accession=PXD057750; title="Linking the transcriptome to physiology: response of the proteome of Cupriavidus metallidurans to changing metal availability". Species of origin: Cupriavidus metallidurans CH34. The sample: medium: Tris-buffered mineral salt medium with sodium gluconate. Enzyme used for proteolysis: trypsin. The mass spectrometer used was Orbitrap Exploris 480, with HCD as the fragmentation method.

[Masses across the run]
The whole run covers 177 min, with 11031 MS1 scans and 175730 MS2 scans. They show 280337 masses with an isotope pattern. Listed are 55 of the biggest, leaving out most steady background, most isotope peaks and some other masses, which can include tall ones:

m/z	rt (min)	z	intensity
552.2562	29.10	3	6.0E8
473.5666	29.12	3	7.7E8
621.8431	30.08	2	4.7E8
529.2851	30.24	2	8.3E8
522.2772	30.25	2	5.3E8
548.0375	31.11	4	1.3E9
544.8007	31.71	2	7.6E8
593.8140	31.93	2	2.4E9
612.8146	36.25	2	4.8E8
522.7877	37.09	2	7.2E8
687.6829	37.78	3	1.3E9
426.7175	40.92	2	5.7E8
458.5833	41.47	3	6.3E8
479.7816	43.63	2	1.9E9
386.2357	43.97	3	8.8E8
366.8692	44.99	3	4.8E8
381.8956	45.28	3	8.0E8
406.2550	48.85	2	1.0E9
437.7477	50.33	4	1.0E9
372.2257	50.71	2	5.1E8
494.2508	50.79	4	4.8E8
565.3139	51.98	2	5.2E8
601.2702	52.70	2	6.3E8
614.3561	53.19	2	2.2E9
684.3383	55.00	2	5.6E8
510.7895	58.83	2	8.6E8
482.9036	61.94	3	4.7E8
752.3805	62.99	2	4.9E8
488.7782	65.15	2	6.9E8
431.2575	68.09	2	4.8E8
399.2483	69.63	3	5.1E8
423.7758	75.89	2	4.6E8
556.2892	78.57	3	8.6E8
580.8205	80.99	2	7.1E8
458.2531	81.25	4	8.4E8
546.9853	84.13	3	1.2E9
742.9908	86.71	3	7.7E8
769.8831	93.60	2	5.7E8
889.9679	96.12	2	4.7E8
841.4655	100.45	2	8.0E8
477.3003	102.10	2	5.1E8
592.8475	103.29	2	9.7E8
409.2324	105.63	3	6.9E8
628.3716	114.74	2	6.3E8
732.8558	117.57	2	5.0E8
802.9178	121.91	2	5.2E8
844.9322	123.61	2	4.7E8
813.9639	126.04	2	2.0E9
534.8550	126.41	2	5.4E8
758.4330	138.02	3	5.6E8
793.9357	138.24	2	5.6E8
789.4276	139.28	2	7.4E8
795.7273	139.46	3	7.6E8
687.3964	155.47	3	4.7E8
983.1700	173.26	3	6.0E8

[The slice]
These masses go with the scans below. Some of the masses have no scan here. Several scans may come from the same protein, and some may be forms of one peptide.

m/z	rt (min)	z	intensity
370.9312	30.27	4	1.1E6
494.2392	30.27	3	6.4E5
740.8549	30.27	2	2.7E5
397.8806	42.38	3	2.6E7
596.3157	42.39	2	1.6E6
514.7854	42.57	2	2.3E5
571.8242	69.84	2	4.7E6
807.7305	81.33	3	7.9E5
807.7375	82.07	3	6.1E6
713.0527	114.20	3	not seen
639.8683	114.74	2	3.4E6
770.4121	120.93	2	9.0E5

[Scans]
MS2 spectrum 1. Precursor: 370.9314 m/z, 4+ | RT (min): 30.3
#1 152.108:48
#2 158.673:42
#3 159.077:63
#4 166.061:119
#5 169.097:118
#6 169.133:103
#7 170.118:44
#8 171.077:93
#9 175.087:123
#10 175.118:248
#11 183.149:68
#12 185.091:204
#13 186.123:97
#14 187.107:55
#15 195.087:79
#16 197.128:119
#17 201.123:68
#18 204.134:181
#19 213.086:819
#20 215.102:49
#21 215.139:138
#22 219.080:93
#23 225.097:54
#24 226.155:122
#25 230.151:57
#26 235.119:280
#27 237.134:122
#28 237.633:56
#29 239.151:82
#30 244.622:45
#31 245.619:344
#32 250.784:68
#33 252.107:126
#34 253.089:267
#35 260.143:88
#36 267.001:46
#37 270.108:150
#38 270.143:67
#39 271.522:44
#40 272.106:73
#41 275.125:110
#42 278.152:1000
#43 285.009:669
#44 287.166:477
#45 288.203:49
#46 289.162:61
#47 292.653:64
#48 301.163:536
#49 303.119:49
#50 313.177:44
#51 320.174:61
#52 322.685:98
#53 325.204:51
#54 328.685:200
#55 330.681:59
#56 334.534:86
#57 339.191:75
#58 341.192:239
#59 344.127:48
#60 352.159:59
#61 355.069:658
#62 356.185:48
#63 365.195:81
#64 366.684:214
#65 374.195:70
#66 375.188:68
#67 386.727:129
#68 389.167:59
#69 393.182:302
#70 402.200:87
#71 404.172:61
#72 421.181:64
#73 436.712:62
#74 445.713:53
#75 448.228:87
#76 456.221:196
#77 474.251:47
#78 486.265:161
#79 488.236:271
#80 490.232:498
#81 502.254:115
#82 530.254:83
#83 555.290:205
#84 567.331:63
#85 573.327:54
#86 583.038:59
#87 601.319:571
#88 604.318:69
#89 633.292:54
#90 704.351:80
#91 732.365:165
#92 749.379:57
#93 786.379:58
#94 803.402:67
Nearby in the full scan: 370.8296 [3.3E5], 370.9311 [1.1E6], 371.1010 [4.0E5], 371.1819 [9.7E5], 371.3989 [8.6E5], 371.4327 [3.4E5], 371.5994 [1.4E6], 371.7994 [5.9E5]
Interpreted peaks: y2+ (278.152), y3+ (393.182), y4+ (490.232), y4++ (245.619), b2+ (237.134), b3+ (374.195), b4+ (488.236), b4++ (244.622), b5+ (601.319), b5++ (301.163), b6+ (732.365), b6++ (366.684), b7+ (803.402), b7++ (402.200), b8++ (445.713), y2-H2O+ (260.143), b3-H2O+ (356.185), b5-NH3++ (292.653), b7-NH3+ (786.379), b8-H2O++ (436.712), a5+ (573.327), internal-PDM (344.127), internal-HNL (365.195), internal-HHN (389.167), internal-HHNL (502.254)
Peptide call: VHHNLMASTPDMK
ID confidence: 0.99
Other possibilities: none

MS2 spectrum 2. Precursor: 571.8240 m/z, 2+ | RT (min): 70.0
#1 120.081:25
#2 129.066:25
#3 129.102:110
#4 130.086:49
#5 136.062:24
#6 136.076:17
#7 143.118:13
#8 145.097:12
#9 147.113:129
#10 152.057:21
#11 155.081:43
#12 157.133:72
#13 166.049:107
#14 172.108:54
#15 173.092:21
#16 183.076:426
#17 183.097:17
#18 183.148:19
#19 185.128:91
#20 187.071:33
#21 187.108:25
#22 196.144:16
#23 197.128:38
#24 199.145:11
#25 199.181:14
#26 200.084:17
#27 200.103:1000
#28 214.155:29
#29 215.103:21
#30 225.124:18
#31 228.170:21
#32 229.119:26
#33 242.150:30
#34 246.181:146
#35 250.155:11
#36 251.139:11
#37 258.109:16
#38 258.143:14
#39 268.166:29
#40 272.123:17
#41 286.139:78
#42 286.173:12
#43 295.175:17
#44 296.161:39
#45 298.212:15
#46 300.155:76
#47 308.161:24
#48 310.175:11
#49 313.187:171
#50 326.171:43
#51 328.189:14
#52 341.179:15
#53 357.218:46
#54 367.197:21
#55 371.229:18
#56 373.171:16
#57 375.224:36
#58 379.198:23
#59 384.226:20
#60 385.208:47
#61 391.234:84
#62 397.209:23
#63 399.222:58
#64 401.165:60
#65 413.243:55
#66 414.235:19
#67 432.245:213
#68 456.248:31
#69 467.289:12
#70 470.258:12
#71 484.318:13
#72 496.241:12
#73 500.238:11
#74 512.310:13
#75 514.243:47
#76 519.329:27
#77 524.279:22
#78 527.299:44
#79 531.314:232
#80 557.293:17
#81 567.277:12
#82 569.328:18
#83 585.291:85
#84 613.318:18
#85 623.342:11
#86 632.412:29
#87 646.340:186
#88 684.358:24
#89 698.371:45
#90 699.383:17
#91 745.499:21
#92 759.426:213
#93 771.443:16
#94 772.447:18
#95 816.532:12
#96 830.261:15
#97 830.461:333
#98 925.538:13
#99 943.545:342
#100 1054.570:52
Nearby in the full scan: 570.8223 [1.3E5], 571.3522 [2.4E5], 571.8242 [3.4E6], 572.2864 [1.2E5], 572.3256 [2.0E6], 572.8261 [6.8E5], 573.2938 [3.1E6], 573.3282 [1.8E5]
Interpreted peaks: y1+ (147.113), y2+ (246.181), y3+ (375.224), y4+ (432.245), y5+ (531.314), y6+ (646.340), y7+ (759.426), y8+ (830.461), y9+ (943.545), b2+ (200.103), b3+ (313.187), b4+ (384.226), y1-H2O+ (129.102), y1-NH3+ (130.086), y2-H2O+ (228.170), y4-H2O+ (414.235), y9-H2O+ (925.538), y10-NH3+ (1054.570), y10-H2O++ (527.299), b2-NH3+ (183.076), b3-H2O+ (295.175), b3-NH3+ (296.161), b4-NH3+ (367.197), a2+ (172.108), internal-LA-CO (157.133), internal-LA (185.128), internal-GE (187.071), internal-DV-CO (187.108), internal-QL-CO (214.155), internal-DV (215.103), internal-LD (229.119), internal-QL (242.150), internal-DVG (272.123), internal-VGE (286.139), internal-LAL (298.212), internal-ALD (300.155), internal-LDV (328.189), internal-LDVG (385.208), internal-ALDV (399.222), internal-DVGE (401.165)
Peptide call: AQLALDVGEVK
ID confidence: 0.99
Other possibilities: none

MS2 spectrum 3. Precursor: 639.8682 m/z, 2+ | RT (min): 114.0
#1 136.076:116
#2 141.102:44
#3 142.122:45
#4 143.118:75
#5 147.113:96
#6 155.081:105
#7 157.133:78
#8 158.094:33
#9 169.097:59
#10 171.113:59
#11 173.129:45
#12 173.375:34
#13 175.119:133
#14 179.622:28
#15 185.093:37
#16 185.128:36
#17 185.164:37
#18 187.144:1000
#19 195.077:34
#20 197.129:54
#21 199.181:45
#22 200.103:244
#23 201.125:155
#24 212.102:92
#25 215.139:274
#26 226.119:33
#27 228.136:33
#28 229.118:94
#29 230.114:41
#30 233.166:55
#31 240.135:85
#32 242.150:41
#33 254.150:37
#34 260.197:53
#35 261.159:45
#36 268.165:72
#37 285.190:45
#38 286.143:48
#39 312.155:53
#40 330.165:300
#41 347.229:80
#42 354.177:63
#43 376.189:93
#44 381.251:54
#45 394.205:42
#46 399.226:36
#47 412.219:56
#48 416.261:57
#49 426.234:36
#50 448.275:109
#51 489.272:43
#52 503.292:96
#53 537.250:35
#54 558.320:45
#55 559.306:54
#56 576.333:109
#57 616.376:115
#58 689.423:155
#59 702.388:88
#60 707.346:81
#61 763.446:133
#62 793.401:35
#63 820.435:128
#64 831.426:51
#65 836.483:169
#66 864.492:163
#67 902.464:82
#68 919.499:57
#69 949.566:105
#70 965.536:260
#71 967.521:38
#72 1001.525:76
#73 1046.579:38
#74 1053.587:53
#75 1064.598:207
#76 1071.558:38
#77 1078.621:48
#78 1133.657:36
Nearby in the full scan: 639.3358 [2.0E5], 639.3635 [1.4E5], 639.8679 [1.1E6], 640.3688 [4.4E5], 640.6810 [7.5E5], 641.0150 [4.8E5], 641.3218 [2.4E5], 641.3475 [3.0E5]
Interpreted peaks: y1+ (147.113), y2+ (260.197), y3+ (347.229), y4+ (448.275), y5+ (576.333), y6+ (689.423), y7+ (836.483), y8+ (949.566), y9+ (1064.598), b2+ (215.139), b3+ (330.165), y5-H2O+ (558.320), y5-NH3+ (559.306), y9-H2O+ (1046.579), b2-H2O+ (197.129), b3-H2O+ (312.155), b9-H2O+ (1001.525), a2+ (187.144), internal-SL-CO (173.129), internal-SL (201.125), internal-QT-H2O (212.102), internal-LD (229.118), internal-QT (230.114), internal-LF-CO (233.166), internal-LQ (242.150), internal-LF (261.159), internal-DLF (376.189), internal-LDLF (489.272)
Peptide call: TLDLFLQTSLK
ID confidence: 0.99
Other possibilities: none
Another precursor seems to contribute: HVGDQVALVVAESLQQAR/3 at m/z 640.68, with y1+ (175.119), y6+ (702.388), b7+ (707.346), b8+ (820.435), y7+ (831.426), y8+ (902.464), b9+ (919.499)

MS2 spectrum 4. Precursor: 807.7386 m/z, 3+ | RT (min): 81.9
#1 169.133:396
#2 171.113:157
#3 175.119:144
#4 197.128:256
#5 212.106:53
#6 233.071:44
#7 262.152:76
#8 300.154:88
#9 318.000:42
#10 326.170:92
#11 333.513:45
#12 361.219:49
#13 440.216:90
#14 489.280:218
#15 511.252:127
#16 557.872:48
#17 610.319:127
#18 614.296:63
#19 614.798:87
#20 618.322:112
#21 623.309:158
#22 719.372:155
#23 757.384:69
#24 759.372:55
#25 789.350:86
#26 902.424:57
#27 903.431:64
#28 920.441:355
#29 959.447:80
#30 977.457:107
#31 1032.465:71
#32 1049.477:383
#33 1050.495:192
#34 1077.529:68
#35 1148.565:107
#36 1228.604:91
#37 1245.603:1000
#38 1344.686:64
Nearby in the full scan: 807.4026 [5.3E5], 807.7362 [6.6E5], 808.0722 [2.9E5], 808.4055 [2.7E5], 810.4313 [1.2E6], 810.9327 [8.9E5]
Interpreted peaks: y1+ (175.119), y2+ (262.152), y3+ (361.219), y5+ (489.280), y6+ (618.322), y7+ (719.372), y10+ (1049.477), y11+ (1148.565), y12+ (1245.603), y12++ (623.309), y13+ (1344.686), b2+ (171.113), b3+ (300.154), b8+ (757.384), b9+ (920.441), b10+ (977.457), y9-NH3+ (903.431), y10-NH3+ (1032.465), y12-NH3+ (1228.604), y12-H2O++ (614.296), y12-NH3++ (614.798), b6-H2O+ (511.252), b7-H2O+ (610.319), b9-H2O+ (902.424), b10-H2O+ (959.447), internal-VP-CO (169.133), internal-VP (197.128), internal-PVE (326.170), internal-PVEN (440.216)
Peptide call: AVEAGTVEYGVVPVENSTEGAVSR with an M+1 precursor
ID confidence: 0.99
Other possibilities: none

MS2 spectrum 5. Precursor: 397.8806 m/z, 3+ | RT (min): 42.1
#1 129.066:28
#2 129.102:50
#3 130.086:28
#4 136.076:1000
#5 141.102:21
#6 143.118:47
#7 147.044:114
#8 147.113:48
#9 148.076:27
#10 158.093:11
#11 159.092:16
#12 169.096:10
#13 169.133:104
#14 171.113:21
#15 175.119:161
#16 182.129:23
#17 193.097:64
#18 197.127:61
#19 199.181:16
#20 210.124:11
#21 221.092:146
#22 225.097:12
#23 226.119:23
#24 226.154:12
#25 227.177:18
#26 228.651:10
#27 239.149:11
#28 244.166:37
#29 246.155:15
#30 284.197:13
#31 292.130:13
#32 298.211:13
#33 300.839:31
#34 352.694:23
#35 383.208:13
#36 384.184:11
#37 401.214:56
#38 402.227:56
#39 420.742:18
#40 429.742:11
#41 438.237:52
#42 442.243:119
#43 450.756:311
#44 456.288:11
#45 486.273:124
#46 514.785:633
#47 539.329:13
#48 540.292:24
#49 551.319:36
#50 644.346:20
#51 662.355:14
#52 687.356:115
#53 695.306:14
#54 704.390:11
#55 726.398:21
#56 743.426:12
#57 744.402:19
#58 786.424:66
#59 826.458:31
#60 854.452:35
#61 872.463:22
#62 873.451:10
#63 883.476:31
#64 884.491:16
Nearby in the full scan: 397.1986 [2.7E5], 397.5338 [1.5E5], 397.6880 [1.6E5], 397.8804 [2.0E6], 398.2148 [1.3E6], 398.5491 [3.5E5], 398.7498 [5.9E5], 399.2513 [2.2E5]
Interpreted peaks: y1+ (175.119), y3+ (401.214), y5+ (704.390), y5++ (352.694), y6++ (402.227), y7++ (450.756), y7+++ (300.839), y8++ (486.273), y9++ (514.785), b2+ (221.092), b3+ (292.130), y1-NH3+ (158.093), y3-NH3+ (384.184), y4-NH3+ (540.292), y5-NH3+ (687.356), y6-NH3+ (786.424), y7-NH3+ (883.476), y7-NH3++ (442.243), a2+ (193.097), internal-GA (129.066), internal-AP-CO (141.102), internal-AP (169.096), internal-PV-CO (169.133), internal-PV (197.127), internal-GAP (226.119), internal-PVFRPE (726.398), Y immonium (136.076)
Peptide call: YGAPVFRPER
ID confidence: 0.99
Other possibilities: none

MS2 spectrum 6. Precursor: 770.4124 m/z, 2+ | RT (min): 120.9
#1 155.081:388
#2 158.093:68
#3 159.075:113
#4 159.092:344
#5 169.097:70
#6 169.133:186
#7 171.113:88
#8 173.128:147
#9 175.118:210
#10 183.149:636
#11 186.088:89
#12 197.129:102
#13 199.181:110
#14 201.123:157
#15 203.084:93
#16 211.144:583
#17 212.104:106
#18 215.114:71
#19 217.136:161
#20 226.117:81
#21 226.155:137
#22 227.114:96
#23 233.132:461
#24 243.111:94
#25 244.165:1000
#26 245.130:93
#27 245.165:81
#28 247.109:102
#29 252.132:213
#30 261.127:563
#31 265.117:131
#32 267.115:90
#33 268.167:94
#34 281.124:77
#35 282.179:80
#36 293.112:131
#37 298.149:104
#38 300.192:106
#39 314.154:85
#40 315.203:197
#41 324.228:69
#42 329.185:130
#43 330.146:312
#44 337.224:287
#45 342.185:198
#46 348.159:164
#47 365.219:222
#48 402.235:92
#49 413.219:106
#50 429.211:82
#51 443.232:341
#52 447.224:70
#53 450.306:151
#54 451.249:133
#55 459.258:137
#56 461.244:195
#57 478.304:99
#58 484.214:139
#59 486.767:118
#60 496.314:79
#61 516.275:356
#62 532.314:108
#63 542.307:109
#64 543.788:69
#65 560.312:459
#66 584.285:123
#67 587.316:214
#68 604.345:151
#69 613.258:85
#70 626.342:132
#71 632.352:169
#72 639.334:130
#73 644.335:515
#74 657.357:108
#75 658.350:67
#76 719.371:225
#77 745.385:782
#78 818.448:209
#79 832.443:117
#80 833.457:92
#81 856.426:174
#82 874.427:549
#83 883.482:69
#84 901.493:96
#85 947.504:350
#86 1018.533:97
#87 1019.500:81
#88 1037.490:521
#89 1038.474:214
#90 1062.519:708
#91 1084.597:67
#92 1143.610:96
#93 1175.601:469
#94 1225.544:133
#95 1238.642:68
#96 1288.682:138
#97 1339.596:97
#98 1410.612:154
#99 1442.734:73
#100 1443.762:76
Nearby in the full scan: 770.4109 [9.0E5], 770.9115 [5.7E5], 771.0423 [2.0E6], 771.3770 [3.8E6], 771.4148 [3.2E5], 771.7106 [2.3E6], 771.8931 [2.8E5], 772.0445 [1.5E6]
Interpreted peaks: y1+ (175.118), y5+ (632.352), y7+ (818.448), y8+ (947.504), y9+ (1062.519), y10+ (1175.601), y11+ (1288.682), b2+ (155.081), b3+ (252.132), b4+ (365.219), b5+ (478.304), y1-NH3+ (158.093), a4+ (337.224), a5+ (450.306), W immonium (159.092)
Peptide call: PGPLLDESVASIWR
ID confidence: 0.99
Other possibilities: none

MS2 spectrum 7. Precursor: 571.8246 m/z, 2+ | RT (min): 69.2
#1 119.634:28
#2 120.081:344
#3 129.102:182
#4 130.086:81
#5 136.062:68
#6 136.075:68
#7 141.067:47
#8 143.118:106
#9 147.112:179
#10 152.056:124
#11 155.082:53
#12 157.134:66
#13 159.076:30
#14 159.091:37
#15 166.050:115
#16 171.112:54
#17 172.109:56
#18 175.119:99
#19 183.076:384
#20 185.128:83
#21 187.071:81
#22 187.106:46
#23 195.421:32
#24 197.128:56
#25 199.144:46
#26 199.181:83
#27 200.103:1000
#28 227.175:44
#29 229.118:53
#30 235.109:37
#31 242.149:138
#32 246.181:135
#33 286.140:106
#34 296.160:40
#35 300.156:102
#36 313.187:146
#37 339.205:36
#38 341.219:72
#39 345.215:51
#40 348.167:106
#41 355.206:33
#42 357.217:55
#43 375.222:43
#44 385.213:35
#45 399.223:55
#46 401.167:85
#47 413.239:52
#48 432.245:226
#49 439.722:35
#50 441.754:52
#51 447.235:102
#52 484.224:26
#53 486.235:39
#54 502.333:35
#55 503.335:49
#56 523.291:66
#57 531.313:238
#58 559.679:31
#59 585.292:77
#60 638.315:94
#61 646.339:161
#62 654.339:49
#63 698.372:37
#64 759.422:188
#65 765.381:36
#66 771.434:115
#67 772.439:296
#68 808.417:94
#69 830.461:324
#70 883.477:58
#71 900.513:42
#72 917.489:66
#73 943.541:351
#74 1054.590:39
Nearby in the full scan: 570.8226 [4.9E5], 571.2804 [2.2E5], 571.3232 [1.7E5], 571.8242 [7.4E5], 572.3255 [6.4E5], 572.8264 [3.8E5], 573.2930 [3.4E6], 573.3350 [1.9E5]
The same precursor as scan 2. Shared peaks include scan 2's y2+, y3+, y4+, y5+, y6+, y7+, y8+ and y9+.
Interpreted peaks: y1+ (147.112), y2+ (246.181), y3+ (375.222), y4+ (432.245), y5+ (531.313), y6+ (646.339), y7+ (759.422), y8+ (830.461), y9+ (943.541), b2+ (200.103), b3+ (313.187), y1-H2O+ (129.102), y1-NH3+ (130.086), b2-NH3+ (183.076), b3-NH3+ (296.160), a2+ (172.109), internal-LA-CO (157.134), internal-GE-CO (159.076), internal-LA (185.128), internal-GE (187.071), internal-LD (229.118), internal-QL (242.149), internal-VGE (286.140), internal-ALD (300.156), internal-ALDV (399.223), internal-DVGE (401.167), internal-LALD (413.239)
Peptide call: AQLALDVGEVK
ID confidence: 0.99
Other possibilities: none

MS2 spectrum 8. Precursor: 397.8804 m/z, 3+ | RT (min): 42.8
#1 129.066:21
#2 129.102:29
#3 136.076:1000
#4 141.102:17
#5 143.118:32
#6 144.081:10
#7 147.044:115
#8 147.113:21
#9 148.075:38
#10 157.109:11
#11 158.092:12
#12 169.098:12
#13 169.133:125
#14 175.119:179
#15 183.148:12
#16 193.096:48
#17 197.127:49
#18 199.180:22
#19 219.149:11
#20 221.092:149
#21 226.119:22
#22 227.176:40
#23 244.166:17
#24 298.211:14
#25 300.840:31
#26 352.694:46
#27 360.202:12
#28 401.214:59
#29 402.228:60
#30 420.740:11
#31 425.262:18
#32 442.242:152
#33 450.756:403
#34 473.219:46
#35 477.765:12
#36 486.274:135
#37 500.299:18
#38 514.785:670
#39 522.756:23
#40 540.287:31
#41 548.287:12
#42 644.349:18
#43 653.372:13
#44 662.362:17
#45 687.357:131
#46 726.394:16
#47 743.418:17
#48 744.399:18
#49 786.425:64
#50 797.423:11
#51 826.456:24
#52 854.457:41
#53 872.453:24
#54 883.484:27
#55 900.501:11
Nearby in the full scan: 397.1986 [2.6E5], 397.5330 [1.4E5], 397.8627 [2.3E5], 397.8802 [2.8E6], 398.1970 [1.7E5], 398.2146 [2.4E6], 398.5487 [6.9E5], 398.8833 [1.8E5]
Same precursor as scan 5. Recurring here: scan 5's y1+, y3+, y5++, y6++, y7++, y7+++, y8++ and y9++.
Interpreted peaks: y1+ (175.119), y3+ (401.214), y5++ (352.694), y6++ (402.228), y7+ (900.501), y7++ (450.756), y7+++ (300.840), y8++ (486.274), y9++ (514.785), b2+ (221.092), y1-H2O+ (157.109), y1-NH3+ (158.092), y4-NH3+ (540.287), y5-NH3+ (687.357), y6-NH3+ (786.425), y7-NH3+ (883.484), y7-NH3++ (442.242), y8-NH3++ (477.765), a2+ (193.096), internal-GA (129.066), internal-AP-CO (141.102), internal-AP (169.098), internal-PV-CO (169.133), internal-PV (197.127), internal-GAP (226.119), internal-PVFR (500.299), internal-PVFRPE (726.394), Y immonium (136.076)
Peptide call: YGAPVFRPER
ID confidence: 0.99
Other possibilities: none

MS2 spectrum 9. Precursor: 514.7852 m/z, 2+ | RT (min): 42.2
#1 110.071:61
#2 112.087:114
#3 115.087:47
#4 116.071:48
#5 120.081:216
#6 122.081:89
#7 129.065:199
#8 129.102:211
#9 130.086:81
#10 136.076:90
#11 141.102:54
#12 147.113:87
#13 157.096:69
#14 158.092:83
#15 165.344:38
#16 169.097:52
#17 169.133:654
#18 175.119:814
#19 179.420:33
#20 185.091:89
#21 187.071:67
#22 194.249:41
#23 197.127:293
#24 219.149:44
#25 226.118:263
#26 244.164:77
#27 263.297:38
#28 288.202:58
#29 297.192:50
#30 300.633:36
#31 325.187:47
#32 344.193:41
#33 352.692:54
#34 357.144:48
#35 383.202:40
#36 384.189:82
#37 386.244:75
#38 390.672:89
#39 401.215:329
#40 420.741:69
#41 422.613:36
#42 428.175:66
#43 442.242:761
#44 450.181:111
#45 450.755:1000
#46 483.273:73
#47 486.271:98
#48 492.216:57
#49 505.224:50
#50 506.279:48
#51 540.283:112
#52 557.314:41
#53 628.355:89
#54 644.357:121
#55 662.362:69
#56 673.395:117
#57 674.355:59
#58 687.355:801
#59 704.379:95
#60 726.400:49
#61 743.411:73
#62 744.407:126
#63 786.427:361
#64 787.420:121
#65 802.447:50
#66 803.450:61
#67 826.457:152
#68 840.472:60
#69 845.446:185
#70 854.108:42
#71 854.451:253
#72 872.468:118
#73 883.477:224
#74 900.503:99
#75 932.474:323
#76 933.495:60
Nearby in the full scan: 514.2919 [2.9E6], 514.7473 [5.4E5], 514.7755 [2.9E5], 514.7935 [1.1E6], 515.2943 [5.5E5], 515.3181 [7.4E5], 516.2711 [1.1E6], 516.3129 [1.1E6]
Relative to scan 8, the neutral mass is about 163.06 Da lighter. Recurring here: scan 8's y1+, y3+, y5++, y7+, y7++ and y8++.
Interpreted peaks: y1+ (175.119), y3+ (401.215), y4+ (557.314), y5+ (704.379), y5++ (352.692), y6+ (803.450), y7+ (900.503), y7++ (450.755), y8++ (486.271), b2+ (129.065), b3+ (226.118), b4+ (325.187), b6+ (628.355), b8+ (854.451), y1-NH3+ (158.092), y3-H2O+ (383.202), y3-NH3+ (384.189), y4-NH3+ (540.283), y5-NH3+ (687.355), y6-NH3+ (786.427), y7-NH3+ (883.477), y7-NH3++ (442.242), a4+ (297.192), a8+ (826.457), internal-AP-CO (141.102), internal-AP (169.097), internal-PV-CO (169.133), internal-PV (197.127), internal-PVF (344.193), R-NH3 immonium (112.087), F immonium (120.081)
Peptide call: GAPVFRPER
ID confidence: 0.99
Other possibilities: none

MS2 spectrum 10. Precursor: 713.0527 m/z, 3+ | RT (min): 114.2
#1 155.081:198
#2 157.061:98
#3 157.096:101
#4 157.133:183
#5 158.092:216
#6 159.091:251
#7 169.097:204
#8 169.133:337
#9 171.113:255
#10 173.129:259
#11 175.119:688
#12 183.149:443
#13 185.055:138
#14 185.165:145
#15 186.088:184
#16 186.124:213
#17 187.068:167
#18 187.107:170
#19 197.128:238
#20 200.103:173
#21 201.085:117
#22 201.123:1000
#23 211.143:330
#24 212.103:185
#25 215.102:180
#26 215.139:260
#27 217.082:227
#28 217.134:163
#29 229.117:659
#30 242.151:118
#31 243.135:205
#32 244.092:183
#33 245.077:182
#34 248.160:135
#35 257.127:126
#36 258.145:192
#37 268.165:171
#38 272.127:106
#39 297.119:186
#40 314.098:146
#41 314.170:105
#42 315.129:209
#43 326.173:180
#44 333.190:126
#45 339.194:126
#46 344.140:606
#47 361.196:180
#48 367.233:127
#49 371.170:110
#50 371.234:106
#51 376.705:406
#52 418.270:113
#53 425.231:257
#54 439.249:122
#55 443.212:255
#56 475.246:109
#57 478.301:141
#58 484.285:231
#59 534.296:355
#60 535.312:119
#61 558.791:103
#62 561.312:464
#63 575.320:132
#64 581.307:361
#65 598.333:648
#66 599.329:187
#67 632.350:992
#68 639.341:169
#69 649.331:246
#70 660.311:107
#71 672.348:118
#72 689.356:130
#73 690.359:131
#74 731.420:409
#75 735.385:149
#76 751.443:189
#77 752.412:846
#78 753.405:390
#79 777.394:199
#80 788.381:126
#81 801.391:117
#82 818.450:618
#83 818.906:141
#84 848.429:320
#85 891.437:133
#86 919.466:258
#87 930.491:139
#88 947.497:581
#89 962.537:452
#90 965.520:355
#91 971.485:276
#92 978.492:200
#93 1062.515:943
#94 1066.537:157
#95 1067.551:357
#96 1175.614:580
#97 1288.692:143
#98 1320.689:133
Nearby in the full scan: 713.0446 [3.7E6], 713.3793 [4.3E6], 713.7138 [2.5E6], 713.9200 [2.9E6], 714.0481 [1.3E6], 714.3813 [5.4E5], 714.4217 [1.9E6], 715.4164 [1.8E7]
Relative to scan 6, the neutral mass is about 597.33 Da heavier. Recurring here: scan 6's y1+, y5+, y7+, y8+, y9+, y10+ and y11+. Shifted by that mass: scan 6's b2+ to 752.412 (b8+ here), b4+ to 962.537 (b10+ here).
Interpreted peaks: y1+ (175.119), y2+ (361.196), y4+ (561.312), y5+ (632.350), y6+ (731.420), y7+ (818.450), y8+ (947.497), y9+ (1062.515), y10+ (1175.614), y11+ (1288.692), b5+ (484.285), b6+ (598.333), b8+ (752.412), b8++ (376.705), b9++ (425.231), b10+ (962.537), b15++ (753.405), y1-NH3+ (158.092), y15-NH3++ (818.906), b2-NH3+ (211.143), b6-NH3+ (581.307), b7-H2O++ (339.194), b8-NH3+ (735.385), internal-PG (155.081), internal-SV-H2O (169.097), internal-VA (171.113), internal-SI-CO (173.129), internal-QG (186.088), internal-SV (187.107), internal-SI (201.123), internal-NP (212.103), internal-ES (217.082), internal-LD (229.117), internal-DE (245.077), internal-SVA (258.145), internal-GPL (268.165), internal-PGPLL (478.301), W immonium (159.091)
Peptide call: KVQGANPGPLLDESVASIWR
ID confidence: 0.99
Other possibilities: none

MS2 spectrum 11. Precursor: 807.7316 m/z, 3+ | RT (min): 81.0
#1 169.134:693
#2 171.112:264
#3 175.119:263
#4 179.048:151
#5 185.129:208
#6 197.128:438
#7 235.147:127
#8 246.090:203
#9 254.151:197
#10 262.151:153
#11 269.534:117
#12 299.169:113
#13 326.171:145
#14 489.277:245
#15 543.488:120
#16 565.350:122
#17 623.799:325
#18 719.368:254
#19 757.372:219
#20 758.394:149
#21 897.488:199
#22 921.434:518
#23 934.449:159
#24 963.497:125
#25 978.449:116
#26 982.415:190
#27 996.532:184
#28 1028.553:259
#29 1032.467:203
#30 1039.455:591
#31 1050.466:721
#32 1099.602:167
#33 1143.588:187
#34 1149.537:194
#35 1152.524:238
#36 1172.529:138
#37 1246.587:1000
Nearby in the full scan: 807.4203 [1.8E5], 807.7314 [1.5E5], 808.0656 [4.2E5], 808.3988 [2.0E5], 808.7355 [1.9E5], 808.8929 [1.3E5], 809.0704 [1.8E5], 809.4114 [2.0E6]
Interpreted peaks: y1+ (175.119), y2+ (262.151), y5+ (489.277), y7+ (719.368), y9+ (921.434), y10+ (1050.466), y11+ (1149.537), y12+ (1246.587), y12++ (623.799), b2+ (171.112), b8+ (757.372), y10-H2O+ (1032.467), internal-VP-CO (169.134), internal-VP (197.128), internal-PVE (326.171)
Peptide call: AVEAGTVEYGVVPVEN[Deamidated]STEGAVSR
ID confidence: 0.85
Other possibilities: another sequence or form (0.15)

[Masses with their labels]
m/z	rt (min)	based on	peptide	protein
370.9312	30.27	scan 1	VHHNLMASTPDMK	pheA
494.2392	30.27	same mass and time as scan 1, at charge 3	VHHNLMASTPDMK	pheA
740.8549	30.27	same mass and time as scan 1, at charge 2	VHHNLMASTPDMK	pheA
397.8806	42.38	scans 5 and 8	YGAPVFRPER	pheA
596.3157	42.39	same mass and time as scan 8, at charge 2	YGAPVFRPER	pheA
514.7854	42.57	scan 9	GAPVFRPER	pheA
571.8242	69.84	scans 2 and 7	AQLALDVGEVK	pheA
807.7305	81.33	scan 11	AVEAGTVEYGVVPVEN[Deamidated]STEGAVSR	pheA
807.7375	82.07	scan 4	AVEAGTVEYGVVPVENSTEGAVSR with an M+1 precursor	pheA
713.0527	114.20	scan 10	KVQGANPGPLLDESVASIWR	pheA
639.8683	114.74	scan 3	TLDLFLQTSLK	pheA
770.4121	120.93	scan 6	PGPLLDESVASIWR	pheA

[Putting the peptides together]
- Scans 1, 2, 3, 4, 5, 6, 7, 8, 9, 10 and 11: 8 peptides of Bifunctional chorismate mutase/prephenate dehydratase (pheA, Q1LQH4). These scans cover residues 58-68, 71-80, 87-106, 157-191 and 200-212 of its 387 residues.